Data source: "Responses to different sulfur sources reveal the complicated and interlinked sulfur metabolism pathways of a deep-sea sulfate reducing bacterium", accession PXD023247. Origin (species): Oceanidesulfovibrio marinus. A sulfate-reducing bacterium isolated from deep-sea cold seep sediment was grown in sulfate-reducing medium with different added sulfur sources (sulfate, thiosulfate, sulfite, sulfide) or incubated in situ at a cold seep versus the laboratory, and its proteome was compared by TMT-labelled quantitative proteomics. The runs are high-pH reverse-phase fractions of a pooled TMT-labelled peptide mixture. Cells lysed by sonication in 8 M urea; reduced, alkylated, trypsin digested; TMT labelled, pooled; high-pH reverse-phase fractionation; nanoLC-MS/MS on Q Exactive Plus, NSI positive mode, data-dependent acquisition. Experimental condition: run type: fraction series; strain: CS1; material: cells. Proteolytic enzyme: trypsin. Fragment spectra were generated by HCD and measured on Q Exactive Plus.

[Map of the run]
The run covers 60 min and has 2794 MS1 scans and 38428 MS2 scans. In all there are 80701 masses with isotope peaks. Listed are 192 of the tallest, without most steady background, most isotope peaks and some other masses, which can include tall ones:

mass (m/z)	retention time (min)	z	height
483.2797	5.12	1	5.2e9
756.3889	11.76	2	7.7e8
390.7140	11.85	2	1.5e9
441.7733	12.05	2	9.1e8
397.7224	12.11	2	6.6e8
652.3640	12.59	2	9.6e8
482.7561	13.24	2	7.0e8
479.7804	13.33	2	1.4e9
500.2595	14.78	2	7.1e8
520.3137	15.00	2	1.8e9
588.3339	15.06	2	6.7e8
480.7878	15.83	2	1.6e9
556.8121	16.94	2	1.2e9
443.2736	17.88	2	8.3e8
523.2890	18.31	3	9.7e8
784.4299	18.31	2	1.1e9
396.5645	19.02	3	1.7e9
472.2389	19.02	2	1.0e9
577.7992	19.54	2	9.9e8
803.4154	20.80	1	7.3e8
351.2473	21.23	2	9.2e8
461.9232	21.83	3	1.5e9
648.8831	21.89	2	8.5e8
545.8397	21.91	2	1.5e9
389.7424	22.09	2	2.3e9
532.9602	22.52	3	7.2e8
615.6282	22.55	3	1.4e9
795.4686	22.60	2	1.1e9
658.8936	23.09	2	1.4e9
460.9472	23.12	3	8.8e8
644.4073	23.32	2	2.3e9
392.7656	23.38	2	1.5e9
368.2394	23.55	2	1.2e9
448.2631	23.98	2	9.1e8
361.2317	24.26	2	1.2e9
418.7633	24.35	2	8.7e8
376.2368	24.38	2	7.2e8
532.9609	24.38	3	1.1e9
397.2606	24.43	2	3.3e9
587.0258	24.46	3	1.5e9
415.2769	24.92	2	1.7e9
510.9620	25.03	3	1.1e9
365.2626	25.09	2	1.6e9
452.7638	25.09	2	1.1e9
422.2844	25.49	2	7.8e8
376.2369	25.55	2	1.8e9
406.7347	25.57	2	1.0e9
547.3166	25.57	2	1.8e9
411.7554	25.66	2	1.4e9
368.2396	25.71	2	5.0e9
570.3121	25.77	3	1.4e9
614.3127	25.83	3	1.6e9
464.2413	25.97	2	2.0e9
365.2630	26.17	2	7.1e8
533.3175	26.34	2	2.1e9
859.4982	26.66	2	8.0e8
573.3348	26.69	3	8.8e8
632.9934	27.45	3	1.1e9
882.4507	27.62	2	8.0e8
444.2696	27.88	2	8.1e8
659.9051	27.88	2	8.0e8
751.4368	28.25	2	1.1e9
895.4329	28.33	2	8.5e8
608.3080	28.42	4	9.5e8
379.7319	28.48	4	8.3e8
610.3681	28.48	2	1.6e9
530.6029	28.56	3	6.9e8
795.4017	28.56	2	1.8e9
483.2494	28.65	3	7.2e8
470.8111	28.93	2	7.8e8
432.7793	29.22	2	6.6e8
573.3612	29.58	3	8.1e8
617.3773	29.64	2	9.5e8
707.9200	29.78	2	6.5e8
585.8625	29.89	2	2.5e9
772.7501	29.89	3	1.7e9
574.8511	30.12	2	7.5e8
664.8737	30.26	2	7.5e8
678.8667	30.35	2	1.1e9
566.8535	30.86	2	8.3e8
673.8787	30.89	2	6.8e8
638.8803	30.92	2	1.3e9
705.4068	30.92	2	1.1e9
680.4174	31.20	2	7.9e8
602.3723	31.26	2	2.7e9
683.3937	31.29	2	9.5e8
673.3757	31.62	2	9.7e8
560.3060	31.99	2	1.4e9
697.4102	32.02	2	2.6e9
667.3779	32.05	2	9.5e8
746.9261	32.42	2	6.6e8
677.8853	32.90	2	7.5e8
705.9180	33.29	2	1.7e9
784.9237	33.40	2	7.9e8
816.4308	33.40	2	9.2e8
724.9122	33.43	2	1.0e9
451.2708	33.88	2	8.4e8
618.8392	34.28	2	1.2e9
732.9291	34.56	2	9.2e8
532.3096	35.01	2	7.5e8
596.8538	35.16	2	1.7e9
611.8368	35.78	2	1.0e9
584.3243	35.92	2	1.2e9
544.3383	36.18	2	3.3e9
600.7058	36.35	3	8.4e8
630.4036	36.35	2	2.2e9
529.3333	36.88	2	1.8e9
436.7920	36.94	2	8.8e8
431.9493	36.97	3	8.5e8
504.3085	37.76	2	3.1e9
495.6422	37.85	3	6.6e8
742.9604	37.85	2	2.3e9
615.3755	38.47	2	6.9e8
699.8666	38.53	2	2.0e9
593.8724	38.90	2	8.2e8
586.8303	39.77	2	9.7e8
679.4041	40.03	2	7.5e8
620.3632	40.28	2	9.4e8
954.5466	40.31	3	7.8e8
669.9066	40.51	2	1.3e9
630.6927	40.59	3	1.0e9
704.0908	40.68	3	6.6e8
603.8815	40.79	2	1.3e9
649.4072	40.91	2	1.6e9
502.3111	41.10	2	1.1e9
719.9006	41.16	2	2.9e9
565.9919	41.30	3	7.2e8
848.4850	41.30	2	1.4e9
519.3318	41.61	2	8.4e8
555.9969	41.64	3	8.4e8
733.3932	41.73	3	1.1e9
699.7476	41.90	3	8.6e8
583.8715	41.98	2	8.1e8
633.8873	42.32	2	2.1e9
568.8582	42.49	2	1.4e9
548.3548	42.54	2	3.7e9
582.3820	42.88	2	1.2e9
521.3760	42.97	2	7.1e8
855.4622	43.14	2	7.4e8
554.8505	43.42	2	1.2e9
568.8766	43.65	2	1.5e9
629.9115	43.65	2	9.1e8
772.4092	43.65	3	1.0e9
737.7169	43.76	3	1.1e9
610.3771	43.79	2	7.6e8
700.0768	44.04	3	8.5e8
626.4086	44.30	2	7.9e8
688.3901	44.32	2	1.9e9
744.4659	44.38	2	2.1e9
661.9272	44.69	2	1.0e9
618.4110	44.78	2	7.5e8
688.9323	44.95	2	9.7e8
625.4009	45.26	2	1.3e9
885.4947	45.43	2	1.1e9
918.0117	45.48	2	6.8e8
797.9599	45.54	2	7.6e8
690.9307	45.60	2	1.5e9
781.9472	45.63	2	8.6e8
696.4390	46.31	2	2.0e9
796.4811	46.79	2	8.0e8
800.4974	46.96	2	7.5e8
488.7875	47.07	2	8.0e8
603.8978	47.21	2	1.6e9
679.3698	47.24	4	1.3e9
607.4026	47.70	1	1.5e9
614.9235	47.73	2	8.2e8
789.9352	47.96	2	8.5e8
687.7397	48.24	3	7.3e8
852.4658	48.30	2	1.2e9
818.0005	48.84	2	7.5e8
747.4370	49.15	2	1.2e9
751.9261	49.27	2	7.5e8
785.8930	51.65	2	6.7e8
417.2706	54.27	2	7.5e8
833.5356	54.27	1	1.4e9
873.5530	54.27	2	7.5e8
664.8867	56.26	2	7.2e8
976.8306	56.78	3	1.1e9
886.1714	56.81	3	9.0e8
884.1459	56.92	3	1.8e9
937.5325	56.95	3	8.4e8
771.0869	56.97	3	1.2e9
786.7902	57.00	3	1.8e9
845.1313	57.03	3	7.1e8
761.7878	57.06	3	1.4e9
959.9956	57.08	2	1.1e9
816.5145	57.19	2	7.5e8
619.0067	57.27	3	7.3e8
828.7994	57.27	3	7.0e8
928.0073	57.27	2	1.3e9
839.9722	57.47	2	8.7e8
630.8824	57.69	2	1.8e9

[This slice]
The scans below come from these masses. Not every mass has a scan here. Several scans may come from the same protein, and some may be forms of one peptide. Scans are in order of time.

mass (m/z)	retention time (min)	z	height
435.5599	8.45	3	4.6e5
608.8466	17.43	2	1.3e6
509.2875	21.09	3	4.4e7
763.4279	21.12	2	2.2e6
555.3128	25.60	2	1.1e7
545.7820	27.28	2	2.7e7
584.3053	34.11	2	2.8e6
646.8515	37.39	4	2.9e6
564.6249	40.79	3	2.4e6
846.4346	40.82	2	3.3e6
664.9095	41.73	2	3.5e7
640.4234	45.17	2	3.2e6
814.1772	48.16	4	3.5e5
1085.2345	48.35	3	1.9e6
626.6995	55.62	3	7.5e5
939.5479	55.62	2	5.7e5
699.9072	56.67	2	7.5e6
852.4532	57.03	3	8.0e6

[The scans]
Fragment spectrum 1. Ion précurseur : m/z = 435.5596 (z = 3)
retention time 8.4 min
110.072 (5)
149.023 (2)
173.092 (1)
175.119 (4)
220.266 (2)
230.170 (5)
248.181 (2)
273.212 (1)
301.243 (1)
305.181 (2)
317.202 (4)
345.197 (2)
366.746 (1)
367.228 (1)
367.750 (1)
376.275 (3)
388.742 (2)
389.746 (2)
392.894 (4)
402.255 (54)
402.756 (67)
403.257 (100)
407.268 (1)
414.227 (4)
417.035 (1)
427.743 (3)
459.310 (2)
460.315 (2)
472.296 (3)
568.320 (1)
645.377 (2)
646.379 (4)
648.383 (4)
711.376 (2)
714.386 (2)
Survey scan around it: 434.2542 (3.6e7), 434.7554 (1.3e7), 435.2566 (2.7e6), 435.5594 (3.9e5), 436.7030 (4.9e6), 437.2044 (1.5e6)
Candidates, best first:
1. [TMT6plex]-IEHM[Oxidation]QM[Oxidation]VR - 0.90
Source protein: Amidohydrolase (E8L03_07510, A0ABX6NFH0)
Annotated peaks:
H immonium 110.072
y1 175.119
whole tag 230.170
b3++ 305.181
parent-CH4SO+++ 414.227
b2 472.296

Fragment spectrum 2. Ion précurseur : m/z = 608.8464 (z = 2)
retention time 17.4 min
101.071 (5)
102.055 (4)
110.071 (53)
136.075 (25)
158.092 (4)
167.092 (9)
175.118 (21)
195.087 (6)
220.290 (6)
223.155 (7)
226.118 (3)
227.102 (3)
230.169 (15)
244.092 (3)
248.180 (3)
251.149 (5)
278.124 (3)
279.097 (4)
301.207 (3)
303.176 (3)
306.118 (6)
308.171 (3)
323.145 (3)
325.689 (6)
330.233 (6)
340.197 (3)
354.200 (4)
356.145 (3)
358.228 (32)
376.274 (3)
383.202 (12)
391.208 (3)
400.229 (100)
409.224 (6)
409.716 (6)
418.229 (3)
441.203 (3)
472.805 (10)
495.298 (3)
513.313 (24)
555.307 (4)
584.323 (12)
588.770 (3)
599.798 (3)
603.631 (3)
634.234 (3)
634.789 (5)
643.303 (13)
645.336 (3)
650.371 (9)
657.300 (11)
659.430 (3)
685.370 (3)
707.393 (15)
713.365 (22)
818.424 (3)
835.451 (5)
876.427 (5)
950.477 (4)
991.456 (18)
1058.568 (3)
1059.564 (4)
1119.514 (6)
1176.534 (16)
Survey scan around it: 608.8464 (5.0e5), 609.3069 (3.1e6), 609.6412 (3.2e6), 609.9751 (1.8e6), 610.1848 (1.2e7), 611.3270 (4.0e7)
Candidates, best first:
1. [TMT6plex]-ASEQINGIR - 0.90
Source protein: HTH-type transcriptional regulatory protein TyrR (E8L03_12690, A0ABX6NKX0)
Annotated peaks:
Q immonium 101.071
E immonium 102.055
y1-NH3 158.092
y1 175.118
whole tag 230.169
b1 301.207
b4 645.336
Looks chimeric with: [TMT6plex]-QPEEYDQGHIPGAR, 3+, precursor 609.31. Ions: y3 303.176, y4 400.229, y5 513.313, b3 584.323, y6 650.371, y7 707.393, b4 713.365, y8 835.451, b5 876.427, y9 950.477, b6 991.456, b7 1119.514, b8 1176.534

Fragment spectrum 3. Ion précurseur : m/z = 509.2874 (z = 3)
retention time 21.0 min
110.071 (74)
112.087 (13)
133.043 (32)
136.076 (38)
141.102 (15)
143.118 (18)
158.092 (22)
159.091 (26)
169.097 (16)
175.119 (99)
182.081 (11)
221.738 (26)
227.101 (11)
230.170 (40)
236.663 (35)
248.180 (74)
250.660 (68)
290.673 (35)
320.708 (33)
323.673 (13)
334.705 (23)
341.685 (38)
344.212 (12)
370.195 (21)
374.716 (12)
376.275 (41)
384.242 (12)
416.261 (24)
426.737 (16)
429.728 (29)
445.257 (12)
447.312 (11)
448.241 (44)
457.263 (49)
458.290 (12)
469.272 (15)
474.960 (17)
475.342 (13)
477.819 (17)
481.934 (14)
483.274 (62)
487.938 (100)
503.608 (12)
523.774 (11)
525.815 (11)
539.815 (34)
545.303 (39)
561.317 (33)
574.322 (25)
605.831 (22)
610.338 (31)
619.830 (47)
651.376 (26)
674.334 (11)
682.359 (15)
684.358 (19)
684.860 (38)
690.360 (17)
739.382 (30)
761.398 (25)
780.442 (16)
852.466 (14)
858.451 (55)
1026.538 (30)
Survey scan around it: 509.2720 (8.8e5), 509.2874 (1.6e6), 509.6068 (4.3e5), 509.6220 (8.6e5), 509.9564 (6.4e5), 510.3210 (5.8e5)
Candidates, best first:
1. [TMT6plex]-NRPAPAELC[Carbamidomethyl]IR - 0.99
Source protein: CoA-binding protein (E8L03_07870, A0ABX6NE19)
Annotated peaks:
R-NH3 immonium 112.087
C(cam) immonium 133.043
y1-NH3 158.092
y1 175.119
whole tag 230.170
b2++ 250.660
b3-NH3++ 290.673
b4++ 334.705
b1 344.212
b5-NH3++ 374.716
y7++ 429.728
b7++ 483.274
parent-NH3+++ 503.608
b8++ 539.815
y4 561.317
b9++ 619.830
b4-NH3 651.376
y5 690.360
y6 761.398
y7 858.451
y9 1026.538
Looks chimeric with: [TMT6plex]-AM[Oxidation]PELGHEIQR, 3+, precursor 509.27. Ions: y3 416.261, b2 448.241, y4 545.303, b4 674.334, y5 682.359, y6 739.382, y7 852.466

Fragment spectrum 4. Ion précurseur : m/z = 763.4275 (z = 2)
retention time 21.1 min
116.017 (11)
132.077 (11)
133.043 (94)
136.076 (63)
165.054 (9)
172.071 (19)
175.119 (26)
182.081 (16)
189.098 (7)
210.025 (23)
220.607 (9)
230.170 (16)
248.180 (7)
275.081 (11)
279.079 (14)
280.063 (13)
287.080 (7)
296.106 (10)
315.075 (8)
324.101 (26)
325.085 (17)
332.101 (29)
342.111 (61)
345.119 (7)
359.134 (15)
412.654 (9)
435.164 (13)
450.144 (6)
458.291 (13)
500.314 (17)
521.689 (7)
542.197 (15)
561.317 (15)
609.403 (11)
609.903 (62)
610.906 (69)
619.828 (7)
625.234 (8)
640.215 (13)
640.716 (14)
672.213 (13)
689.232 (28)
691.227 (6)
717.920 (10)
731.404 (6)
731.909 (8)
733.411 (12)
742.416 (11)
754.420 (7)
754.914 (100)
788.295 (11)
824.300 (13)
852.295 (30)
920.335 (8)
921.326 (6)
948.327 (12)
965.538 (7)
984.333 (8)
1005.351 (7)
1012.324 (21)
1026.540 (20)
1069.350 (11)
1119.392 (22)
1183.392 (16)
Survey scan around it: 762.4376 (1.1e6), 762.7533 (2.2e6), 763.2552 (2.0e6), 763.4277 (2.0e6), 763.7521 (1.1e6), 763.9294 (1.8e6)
The same neutral mass as scan 3, in a different charge state and at about the same time. The peaks in common include that scan's b9++, y1, y4 and y9.
Candidates, best first:
1. [TMT6plex]-NRPAPAELC[Carbamidomethyl]IR - 0.90
Source protein: CoA-binding protein (E8L03_07870, A0ABX6NE19)
Annotated peaks:
C(cam) immonium 133.043
y1 175.119
whole tag 230.170
b2 500.314
y4 561.317
b9++ 619.828
parent-H2O++ 754.420
parent-NH3++ 754.914
b7 965.538
y9 1026.540

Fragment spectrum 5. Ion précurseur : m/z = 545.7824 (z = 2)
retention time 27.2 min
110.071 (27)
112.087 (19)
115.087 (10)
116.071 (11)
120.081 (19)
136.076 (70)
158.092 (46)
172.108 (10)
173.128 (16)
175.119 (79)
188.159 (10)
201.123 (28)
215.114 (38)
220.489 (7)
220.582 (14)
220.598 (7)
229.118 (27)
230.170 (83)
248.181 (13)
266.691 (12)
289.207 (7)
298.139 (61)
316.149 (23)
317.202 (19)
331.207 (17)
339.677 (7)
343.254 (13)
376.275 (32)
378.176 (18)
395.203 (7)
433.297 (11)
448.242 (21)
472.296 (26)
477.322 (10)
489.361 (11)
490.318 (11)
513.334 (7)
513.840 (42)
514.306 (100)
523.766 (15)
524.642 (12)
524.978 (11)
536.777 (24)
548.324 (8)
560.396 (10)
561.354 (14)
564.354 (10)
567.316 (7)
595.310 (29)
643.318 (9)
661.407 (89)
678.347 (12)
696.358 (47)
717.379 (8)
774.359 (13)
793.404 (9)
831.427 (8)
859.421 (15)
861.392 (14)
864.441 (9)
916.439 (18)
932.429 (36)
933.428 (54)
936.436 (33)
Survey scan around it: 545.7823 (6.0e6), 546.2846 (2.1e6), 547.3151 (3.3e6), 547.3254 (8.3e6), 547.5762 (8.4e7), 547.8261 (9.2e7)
Candidates, best first:
1. [TMT6plex]-SMFTYGR - 0.99
Source protein: Glucan biosynthesis protein D (DQK91_08530, A0A6P1ZII5)
Annotated peaks:
R-NH3 immonium 112.087
F immonium 120.081
Y immonium 136.076
y1-NH3 158.092
y1 175.119
y2-NH3 215.114
whole tag 230.170
a1 289.207
b1 317.202
y3-NH3 378.176
y3 395.203
b2 448.242
parent-H2O++ 536.777
a3 567.316
b3 595.310
y5 643.318
b4-H2O 678.347
b4 696.358
y6 774.359
a5 831.427
b5 859.421
b6 916.439

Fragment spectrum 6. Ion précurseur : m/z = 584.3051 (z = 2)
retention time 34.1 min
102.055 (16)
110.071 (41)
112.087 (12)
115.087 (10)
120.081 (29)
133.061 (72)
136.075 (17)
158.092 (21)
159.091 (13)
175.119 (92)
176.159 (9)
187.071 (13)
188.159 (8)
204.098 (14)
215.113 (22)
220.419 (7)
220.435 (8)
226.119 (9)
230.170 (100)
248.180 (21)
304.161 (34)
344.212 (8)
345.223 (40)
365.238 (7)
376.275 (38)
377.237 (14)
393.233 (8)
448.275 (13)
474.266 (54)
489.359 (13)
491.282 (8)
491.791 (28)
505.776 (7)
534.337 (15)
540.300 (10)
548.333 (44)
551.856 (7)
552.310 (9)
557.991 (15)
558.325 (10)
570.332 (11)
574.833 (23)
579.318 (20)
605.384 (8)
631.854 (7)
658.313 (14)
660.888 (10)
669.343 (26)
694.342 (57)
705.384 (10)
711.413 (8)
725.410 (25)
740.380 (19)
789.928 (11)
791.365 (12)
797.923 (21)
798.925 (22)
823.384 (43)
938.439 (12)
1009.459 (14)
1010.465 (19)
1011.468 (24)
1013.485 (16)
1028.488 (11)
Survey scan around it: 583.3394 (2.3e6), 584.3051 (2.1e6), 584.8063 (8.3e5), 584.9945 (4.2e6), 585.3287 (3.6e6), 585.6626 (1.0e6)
Candidates, best first:
1. [TMT6plex]-FAMDEIGR - 0.99
Source protein: Amidohydrolase (E8L03_07510, A0ABX6NFH0)
Annotated peaks:
E immonium 102.055
R-NH3 immonium 112.087
F immonium 120.081
y1-NH3 158.092
y1 175.119
y2-NH3 215.113
whole tag 230.170
y3 345.223
b1 377.237
b2 448.275
y4 474.266
b3 579.318
b4 694.342
y7 791.365
b5 823.384

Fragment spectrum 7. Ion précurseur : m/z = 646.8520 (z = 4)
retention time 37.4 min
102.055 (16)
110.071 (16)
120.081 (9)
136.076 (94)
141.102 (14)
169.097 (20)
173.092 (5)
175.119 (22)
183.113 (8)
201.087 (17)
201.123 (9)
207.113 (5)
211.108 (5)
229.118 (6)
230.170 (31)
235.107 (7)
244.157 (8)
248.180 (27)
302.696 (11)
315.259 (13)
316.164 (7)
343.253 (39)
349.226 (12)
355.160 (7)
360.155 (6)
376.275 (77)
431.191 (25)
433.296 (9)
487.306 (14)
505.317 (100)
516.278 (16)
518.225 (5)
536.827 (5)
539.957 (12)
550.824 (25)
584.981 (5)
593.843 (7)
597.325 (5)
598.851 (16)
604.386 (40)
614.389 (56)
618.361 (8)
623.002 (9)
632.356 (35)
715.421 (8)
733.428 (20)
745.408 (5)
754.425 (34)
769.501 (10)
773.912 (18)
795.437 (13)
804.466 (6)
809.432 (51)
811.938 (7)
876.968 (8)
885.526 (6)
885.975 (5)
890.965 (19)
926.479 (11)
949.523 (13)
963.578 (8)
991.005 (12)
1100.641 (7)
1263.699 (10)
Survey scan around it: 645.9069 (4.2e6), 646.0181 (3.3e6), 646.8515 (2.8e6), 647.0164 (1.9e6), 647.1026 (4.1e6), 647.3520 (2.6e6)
Candidates, best first:
1. [TMT6plex]-LVVLDGHHYPEGAYAEVEK[TMT6plex] - 0.99
Source protein: C-terminal binding protein (DQK91_15295, A0A6P1ZD28)
Annotated peaks:
E immonium 102.055
H immonium 110.071
Y immonium 136.076
internal-AE-CO 173.092
internal-AE 201.087
internal-LD-CO 201.123
internal-AY-CO 207.113
internal-LD 229.118
whole tag 230.170
internal-AY 235.107
y2-H2O++ 244.157
y3++ 302.696
a1 315.259
b1 343.253
internal-PEGA 355.160
y1 376.275
y2-H2O 487.306
y2 505.317
b12+++ 516.278
internal-PEGAY 518.225
b13+++ 539.957
b8++ 550.824
y3 604.386
b9++ 632.356
y4-H2O 715.421
y4 733.428
b11++ 745.408
b5 769.501
b12++ 773.912
y5 804.466
b13++ 809.432
b14++ 890.965
b15++ 926.479
y6-H2O 949.523
b7 963.578
b16++ 991.005
b8 1100.641
b9 1263.699

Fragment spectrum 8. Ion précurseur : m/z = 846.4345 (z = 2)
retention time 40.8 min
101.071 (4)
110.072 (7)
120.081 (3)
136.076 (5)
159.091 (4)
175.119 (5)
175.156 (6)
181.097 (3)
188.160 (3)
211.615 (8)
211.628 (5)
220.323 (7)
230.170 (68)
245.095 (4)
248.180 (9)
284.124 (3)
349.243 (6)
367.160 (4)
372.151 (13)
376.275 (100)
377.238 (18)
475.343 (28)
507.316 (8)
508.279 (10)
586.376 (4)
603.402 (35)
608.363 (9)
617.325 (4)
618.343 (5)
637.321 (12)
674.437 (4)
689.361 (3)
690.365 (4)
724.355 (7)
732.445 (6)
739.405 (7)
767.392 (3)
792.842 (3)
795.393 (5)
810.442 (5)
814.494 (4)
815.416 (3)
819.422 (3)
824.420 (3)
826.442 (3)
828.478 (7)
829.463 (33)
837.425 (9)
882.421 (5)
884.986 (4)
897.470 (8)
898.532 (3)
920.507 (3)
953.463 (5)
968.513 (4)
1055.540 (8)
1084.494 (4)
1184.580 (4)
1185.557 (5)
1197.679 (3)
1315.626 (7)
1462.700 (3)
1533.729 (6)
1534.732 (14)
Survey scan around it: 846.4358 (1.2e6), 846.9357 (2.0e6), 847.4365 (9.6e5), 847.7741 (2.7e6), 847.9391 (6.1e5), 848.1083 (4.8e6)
Candidates, best first:
1. [TMT6plex]-FMESASAMTMK[TMT6plex] - 0.99
Source protein: CoA-binding protein (E8L03_07870, A0ABX6NE19)
Annotated peaks:
F immonium 120.081
whole tag 230.170
a1 349.243
y1 376.275
b1 377.238
y2 507.316
b2 508.279
y3 608.363
b3 637.321
b4 724.355
y4 739.405
a5 767.392
b5 795.393
y5 810.442
parent-H2O++ 837.425
b6 882.421
y6 897.470
b7 953.463
y7 968.513
y8 1055.540
b8 1084.494
y9 1184.580
b9 1185.557
y10 1315.626

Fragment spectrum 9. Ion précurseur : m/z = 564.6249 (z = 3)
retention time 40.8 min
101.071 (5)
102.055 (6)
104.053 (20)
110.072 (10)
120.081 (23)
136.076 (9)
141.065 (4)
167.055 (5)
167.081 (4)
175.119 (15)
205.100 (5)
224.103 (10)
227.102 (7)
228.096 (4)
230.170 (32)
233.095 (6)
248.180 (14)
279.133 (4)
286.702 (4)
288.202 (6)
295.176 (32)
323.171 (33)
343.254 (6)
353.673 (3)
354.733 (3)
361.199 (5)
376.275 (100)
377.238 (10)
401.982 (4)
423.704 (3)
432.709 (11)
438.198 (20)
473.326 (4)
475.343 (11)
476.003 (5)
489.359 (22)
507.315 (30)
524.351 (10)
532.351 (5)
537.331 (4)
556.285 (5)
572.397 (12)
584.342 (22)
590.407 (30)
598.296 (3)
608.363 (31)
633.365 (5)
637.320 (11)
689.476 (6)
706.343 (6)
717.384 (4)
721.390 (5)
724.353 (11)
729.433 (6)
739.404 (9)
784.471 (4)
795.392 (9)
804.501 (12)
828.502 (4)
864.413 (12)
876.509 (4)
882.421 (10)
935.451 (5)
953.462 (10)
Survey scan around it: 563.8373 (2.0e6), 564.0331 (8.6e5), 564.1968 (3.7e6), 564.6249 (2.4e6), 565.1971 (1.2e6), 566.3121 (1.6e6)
Same neutral mass as scan 8, in a different charge state and at about the same time. The peaks in common include scan 8's b4, b5, b6, b7, y1, y2, y3 and y4.
Candidates, best first:
1. [TMT6plex]-FMESASAMTMK[TMT6plex] - 0.99
Source protein: CoA-binding protein (E8L03_07870, A0ABX6NE19)
Annotated peaks:
E immonium 102.055
M immonium 104.053
F immonium 120.081
internal-MT-CO 205.100
whole tag 230.170
internal-MT 233.095
y4-H2O++ 361.199
y1 376.275
b1 377.238
y2 507.315
y3 608.363
b3 637.320
b4-H2O 706.343
y4-H2O 721.390
b4 724.353
y4 739.404
b5 795.392
b6-H2O 864.413
b6 882.421
b7-H2O 935.451
b7 953.462

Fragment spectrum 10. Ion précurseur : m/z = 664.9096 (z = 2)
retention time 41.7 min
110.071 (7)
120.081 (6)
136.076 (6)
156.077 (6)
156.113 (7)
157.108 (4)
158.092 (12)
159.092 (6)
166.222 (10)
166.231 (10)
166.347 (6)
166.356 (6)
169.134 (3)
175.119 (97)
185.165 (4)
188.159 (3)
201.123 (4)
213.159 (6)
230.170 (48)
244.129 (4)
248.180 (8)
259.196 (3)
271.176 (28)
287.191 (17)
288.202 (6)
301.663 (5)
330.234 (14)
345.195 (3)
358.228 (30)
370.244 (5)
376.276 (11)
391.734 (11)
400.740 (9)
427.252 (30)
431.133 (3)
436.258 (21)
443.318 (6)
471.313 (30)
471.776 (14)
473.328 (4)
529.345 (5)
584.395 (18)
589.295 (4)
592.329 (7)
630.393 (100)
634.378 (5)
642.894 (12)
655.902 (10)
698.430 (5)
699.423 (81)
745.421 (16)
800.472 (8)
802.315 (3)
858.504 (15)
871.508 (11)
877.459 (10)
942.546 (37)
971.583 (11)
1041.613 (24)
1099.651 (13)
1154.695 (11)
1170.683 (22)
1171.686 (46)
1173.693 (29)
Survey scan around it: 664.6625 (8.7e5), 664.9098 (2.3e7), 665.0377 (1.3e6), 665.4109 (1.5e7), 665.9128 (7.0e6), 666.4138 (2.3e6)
Candidates, best first:
1. [TMT6plex]-GALIDTAAVLR - 0.99
Source protein: C-terminal binding protein (DQK91_15295, A0A6P1ZD28)
Annotated peaks:
y1-H2O 157.108
y1-NH3 158.092
y1 175.119
internal-VL-CO 185.165
internal-VL 213.159
whole tag 230.170
internal-TAA 244.129
a1 259.196
y2-NH3 271.176
b1 287.191
y2 288.202
a2 330.234
b2 358.228
y3-NH3 370.244
a3 443.318
b3 471.313
y5 529.345
b4 584.395
y6 630.393
parent-H2O++ 655.902
b5 699.423
y7 745.421
b6 800.472
y8 858.504
b7 871.508
b8 942.546
y9 971.583
b9 1041.613
b10 1154.695

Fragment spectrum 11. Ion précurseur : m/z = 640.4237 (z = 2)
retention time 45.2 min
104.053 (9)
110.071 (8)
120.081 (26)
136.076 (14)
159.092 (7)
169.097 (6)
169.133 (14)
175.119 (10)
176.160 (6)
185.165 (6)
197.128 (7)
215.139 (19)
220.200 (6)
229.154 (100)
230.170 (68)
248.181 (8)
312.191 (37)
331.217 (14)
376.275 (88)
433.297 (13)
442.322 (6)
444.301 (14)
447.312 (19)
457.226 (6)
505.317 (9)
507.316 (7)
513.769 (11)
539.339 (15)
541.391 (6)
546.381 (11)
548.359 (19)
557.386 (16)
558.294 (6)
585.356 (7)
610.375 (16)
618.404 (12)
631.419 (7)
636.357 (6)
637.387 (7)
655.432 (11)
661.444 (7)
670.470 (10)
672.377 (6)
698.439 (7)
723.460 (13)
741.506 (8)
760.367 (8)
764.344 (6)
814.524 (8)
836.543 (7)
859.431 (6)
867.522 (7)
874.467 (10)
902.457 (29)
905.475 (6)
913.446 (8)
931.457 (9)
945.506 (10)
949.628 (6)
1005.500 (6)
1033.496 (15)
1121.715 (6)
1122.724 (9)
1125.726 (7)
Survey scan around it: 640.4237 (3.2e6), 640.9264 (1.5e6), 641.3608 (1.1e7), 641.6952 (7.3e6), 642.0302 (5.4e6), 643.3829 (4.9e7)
Candidates, best first:
1. [TMT6plex]-TLLLAYK[TMT6plex] - 0.99
Source protein: ABC transporter permease (DQK91_15770, A0A6P1ZDB7)
Annotated peaks:
Y immonium 136.076
whole tag 230.170
b1 331.217
y1 376.275
b2 444.301
y2 539.339
b3 557.386
y3 610.375
parent-H2O++ 631.419
b4 670.470
y4 723.460
b5 741.506
y5 836.543
y6 949.628

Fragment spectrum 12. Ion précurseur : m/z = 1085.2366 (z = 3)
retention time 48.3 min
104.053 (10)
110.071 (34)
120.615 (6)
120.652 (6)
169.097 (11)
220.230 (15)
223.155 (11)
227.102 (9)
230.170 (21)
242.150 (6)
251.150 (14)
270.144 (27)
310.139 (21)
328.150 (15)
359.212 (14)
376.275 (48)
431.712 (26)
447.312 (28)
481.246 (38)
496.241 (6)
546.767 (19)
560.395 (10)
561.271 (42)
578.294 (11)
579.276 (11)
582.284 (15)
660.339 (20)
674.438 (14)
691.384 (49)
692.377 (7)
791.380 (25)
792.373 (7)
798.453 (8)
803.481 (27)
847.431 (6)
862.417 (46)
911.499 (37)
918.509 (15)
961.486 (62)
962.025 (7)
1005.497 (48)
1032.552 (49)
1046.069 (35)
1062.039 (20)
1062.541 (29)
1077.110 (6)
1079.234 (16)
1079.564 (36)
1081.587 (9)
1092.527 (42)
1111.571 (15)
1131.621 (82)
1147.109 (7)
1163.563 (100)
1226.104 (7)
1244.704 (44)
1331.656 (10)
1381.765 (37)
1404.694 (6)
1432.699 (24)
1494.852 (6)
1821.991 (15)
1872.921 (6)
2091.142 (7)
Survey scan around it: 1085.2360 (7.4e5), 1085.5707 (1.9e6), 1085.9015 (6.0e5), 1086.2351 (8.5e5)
Candidates, best first:
1. [TMT6plex]-ESDVMAVMAPATPETIHIVNDENLAK[TMT6plex] - 0.99
Source protein: C-terminal binding protein (DQK91_15295, A0A6P1ZD28)
Annotated peaks:
M immonium 104.053
H immonium 110.071
internal-AP 169.097
internal-IH-CO 223.155
internal-PE 227.102
whole tag 230.170
internal-IH 251.150
internal-PAT 270.144
internal-TPE-H2O 310.139
internal-TPE 328.150
b1 359.212
y1 376.275
y2 447.312
internal-PATPE 496.241
y3 560.395
b3 561.271
internal-PETIH 578.294
b4 660.339
y4 674.438
y10++ 691.384
b5 791.380
y12++ 798.453
y5 803.481
b6 862.417
y14++ 911.499
y6 918.509
b7 961.486
y15++ 962.025
b17++ 1005.497
y7 1032.552
y17++ 1046.069
b18++ 1062.039
b18++ M+1 1062.541
parent-H2O+++ 1079.234
parent-NH3+++ 1079.564
y18++ 1081.587
b8 1092.527
b19++ 1111.571
y8 1131.621
y19++ 1147.109
b9 1163.563
b21++ 1226.104
y9 1244.704
b11 1331.656
y10 1381.765
b12 1432.699
y11 1494.852
y14 1821.991
b16 1872.921
y17 2091.142

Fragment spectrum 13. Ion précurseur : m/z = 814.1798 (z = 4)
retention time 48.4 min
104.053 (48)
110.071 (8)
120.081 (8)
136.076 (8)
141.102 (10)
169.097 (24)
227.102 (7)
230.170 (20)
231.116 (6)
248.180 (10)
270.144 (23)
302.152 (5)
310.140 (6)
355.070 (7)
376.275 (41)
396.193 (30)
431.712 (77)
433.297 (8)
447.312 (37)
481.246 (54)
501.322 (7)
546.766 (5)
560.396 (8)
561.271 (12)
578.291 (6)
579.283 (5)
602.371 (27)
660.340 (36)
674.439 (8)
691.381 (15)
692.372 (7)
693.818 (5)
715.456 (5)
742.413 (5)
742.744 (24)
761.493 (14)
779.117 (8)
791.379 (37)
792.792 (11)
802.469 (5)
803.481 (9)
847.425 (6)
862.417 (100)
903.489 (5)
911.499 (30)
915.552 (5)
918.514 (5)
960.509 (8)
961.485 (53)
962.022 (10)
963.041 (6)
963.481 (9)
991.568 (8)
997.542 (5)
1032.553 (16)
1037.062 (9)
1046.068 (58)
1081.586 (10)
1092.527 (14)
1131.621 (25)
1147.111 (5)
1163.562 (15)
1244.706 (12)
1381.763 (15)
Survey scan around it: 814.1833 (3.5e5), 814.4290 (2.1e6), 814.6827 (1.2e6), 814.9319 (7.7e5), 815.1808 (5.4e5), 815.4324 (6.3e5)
Same neutral mass as scan 12, in a different charge state and at about the same time. Recurring here: scan 12's y9, y10, y10++, y14++, y15++, y17++, y18++ and y19++.
Candidates, best first:
1. [TMT6plex]-ESDVMAVMAPATPETIHIVNDENLAK[TMT6plex] - 0.99
Source protein: C-terminal binding protein (DQK91_15295, A0A6P1ZD28)
Annotated peaks:
M immonium 104.053
H immonium 110.071
internal-AP-CO 141.102
internal-AP 169.097
internal-PE 227.102
whole tag 230.170
internal-VM 231.116
internal-PAT 270.144
internal-VMA 302.152
y1 376.275
y2 447.312
y3 560.396
b3 561.271
internal-PETIH 578.291
b4 660.340
y4 674.439
y10++ 691.381
b5 791.379
y5 803.481
b6 862.417
y14++ 911.499
y6 918.514
b7 961.485
y15++ 962.022
y16++ 997.542
y7 1032.553
y17-H2O++ 1037.062
y17++ 1046.068
y18++ 1081.586
b8 1092.527
y8 1131.621
y19++ 1147.111
b9 1163.562
y9 1244.706
y10 1381.763

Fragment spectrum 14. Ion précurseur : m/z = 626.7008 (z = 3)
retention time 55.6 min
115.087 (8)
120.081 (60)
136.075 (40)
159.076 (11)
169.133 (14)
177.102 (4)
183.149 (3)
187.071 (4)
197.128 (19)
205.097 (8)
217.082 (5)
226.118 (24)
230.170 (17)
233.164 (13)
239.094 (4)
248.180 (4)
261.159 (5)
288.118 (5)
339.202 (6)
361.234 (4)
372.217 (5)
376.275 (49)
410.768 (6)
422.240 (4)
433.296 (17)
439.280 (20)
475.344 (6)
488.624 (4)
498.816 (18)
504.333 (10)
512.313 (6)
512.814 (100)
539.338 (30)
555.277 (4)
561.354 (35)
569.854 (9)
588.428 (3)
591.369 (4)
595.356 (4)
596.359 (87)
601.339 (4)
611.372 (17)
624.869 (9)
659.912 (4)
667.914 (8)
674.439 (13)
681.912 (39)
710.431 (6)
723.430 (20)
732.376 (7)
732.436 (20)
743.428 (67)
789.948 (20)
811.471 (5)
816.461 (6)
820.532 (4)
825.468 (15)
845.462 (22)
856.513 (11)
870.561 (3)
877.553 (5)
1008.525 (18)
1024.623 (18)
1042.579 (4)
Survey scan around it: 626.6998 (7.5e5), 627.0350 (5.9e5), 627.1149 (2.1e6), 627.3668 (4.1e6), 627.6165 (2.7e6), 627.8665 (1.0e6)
Candidates, best first:
1. [TMT6plex]-IEEMLYPVIGAGK[TMT6plex] - 0.99
Source protein: Flagellar M-ring protein (fliF, A0A6P1ZE88)
Annotated peaks:
Y immonium 136.075
whole tag 230.170
y1 376.275
y2 433.296
y3 504.333
y4 561.354
b3 601.339
y5 674.439
b4 732.376
b5 845.462
y7 870.561
b6 1008.525

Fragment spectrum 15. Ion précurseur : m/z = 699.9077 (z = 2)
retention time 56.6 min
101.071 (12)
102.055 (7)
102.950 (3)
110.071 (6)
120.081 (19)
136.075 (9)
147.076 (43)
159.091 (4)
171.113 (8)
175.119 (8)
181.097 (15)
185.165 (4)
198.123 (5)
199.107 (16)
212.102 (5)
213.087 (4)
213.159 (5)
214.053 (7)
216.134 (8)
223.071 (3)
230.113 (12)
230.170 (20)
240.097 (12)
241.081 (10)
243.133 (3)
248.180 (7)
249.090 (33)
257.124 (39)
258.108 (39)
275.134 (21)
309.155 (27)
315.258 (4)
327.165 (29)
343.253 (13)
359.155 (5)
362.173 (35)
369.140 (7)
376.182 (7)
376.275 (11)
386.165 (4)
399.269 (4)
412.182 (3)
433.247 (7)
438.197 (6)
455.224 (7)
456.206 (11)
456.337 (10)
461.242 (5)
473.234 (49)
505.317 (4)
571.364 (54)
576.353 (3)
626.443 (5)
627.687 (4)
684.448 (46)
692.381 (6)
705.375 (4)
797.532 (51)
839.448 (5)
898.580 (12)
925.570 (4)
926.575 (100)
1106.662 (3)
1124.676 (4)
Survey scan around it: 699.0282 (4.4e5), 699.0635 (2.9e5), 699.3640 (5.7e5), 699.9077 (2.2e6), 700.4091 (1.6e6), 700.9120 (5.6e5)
Candidates, best first:
1. [TMT6plex]-LLDILEPTQQ - 0.99
Source protein: Small ribosomal subunit protein uS10 (rpsJ, A0A6P1ZH05)
Annotated peaks:
Q immonium 101.071
E immonium 102.055
y1 147.076
internal-PT-CO 171.113
internal-PT-H2O 181.097
internal-PT 199.107
internal-TQ-H2O 212.102
internal-TQ 230.113
whole tag 230.170
internal-LE 243.133
y2-H2O 257.124
y2-NH3 258.108
y2 275.134
internal-PTQ-H2O 309.155
a1 315.258
internal-PTQ 327.165
b1 343.253
y3-NH3 359.155
y3 376.182
y4-H2O 455.224
y4-NH3 456.206
b2 456.337
y4 473.234
b3 571.364
b4 684.448
b5 797.532
a6 898.580
b6 926.575
b8-H2O 1106.662
b8 1124.676

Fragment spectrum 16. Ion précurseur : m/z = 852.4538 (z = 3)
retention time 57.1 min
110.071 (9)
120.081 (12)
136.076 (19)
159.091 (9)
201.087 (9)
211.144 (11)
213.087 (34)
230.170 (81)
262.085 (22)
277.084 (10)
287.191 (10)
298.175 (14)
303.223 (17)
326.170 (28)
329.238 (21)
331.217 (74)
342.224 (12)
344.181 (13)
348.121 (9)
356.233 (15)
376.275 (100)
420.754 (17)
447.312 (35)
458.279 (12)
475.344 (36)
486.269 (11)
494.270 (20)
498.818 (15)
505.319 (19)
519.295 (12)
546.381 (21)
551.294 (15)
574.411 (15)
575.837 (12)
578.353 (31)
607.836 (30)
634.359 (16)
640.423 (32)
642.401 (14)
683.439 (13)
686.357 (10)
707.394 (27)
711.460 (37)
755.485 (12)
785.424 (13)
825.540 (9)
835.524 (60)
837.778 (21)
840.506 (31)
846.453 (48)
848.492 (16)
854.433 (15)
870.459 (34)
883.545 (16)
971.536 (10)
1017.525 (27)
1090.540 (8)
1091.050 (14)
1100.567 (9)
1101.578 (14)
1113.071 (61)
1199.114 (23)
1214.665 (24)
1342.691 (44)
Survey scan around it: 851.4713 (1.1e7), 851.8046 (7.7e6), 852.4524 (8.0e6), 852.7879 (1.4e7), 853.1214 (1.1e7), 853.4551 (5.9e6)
Candidates, best first:
1. [TMT6plex]-LDIALQLMDAAAEC[Carbamidomethyl]GAHAVK[TMT6plex] - 0.90
Source protein: N-acetylneuraminate synthase (DQK91_17495, A0A6P1ZDG4)
Annotated peaks:
H immonium 110.071
whole tag 230.170
y4++ 342.224
y1 376.275
b2 458.279
y2 475.344
y7++ 486.269
y3 546.381
b4 642.401
y4 683.439
b5 755.485
parent-H2O+++ 846.453
b6 883.545
y7 971.536
y8 1100.567

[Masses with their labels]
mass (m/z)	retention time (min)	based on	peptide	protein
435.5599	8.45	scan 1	[TMT6plex]-IEHM[Oxidation]QM[Oxidation]VR	Amidohydrolase (A0ABX6NFH0)
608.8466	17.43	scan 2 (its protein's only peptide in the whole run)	[TMT6plex]-ASEQINGIR	HTH-type transcriptional regulatory protein TyrR (A0ABX6NKX0) (rests on one peptide)
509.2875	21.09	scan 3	[TMT6plex]-NRPAPAELC[Carbamidomethyl]IR	CoA-binding protein (A0ABX6NE19)
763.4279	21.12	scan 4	[TMT6plex]-NRPAPAELC[Carbamidomethyl]IR	CoA-binding protein (A0ABX6NE19)
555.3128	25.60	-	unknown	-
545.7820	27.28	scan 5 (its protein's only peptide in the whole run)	[TMT6plex]-SMFTYGR	Glucan biosynthesis protein D (A0A6P1ZII5) (rests on one peptide)
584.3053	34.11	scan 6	[TMT6plex]-FAMDEIGR	Amidohydrolase (A0ABX6NFH0)
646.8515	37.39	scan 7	[TMT6plex]-LVVLDGHHYPEGAYAEVEK[TMT6plex]	C-terminal binding protein (A0A6P1ZD28)
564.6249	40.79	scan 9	[TMT6plex]-FMESASAMTMK[TMT6plex]	CoA-binding protein (A0ABX6NE19)
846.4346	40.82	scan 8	[TMT6plex]-FMESASAMTMK[TMT6plex]	CoA-binding protein (A0ABX6NE19)
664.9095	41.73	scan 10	[TMT6plex]-GALIDTAAVLR	C-terminal binding protein (A0A6P1ZD28)
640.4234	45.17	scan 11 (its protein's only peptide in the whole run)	[TMT6plex]-TLLLAYK[TMT6plex]	ABC transporter permease (A0A6P1ZDB7) (rests on one peptide)
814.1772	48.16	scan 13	[TMT6plex]-ESDVMAVMAPATPETIHIVNDENLAK[TMT6plex]	C-terminal binding protein (A0A6P1ZD28)
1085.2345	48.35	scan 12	[TMT6plex]-ESDVMAVMAPATPETIHIVNDENLAK[TMT6plex]	C-terminal binding protein (A0A6P1ZD28)
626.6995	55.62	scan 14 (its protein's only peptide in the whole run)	[TMT6plex]-IEEMLYPVIGAGK[TMT6plex]	fliF (rests on one peptide)
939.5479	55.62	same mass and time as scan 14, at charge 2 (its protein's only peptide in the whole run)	[TMT6plex]-IEEMLYPVIGAGK[TMT6plex]	fliF (rests on one peptide)
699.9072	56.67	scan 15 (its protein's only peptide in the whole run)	[TMT6plex]-LLDILEPTQQ	rpsJ (rests on one peptide)
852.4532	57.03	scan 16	[TMT6plex]-LDIALQLMDAAAEC[Carbamidomethyl]GAHAVK[TMT6plex]	N-acetylneuraminate synthase (A0A6P1ZDG4)

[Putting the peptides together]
- Scans 1 and 6: 2 peptides of Amidohydrolase (E8L03_07510, A0ABX6NFH0). These scans cover residues 315-322 and 368-375 of its 538 residues.
- Scans 3, 4, 8 and 9: 2 peptides of CoA-binding protein (E8L03_07870, A0ABX6NE19). These scans cover residues 226-236 and 456-466 of its 711 residues.
- Scans 7, 10, 12 and 13: 3 peptides of C-terminal binding protein (DQK91_15295, A0A6P1ZD28). These scans cover residues 4-22, 200-225 and 238-248 of its 329 residues.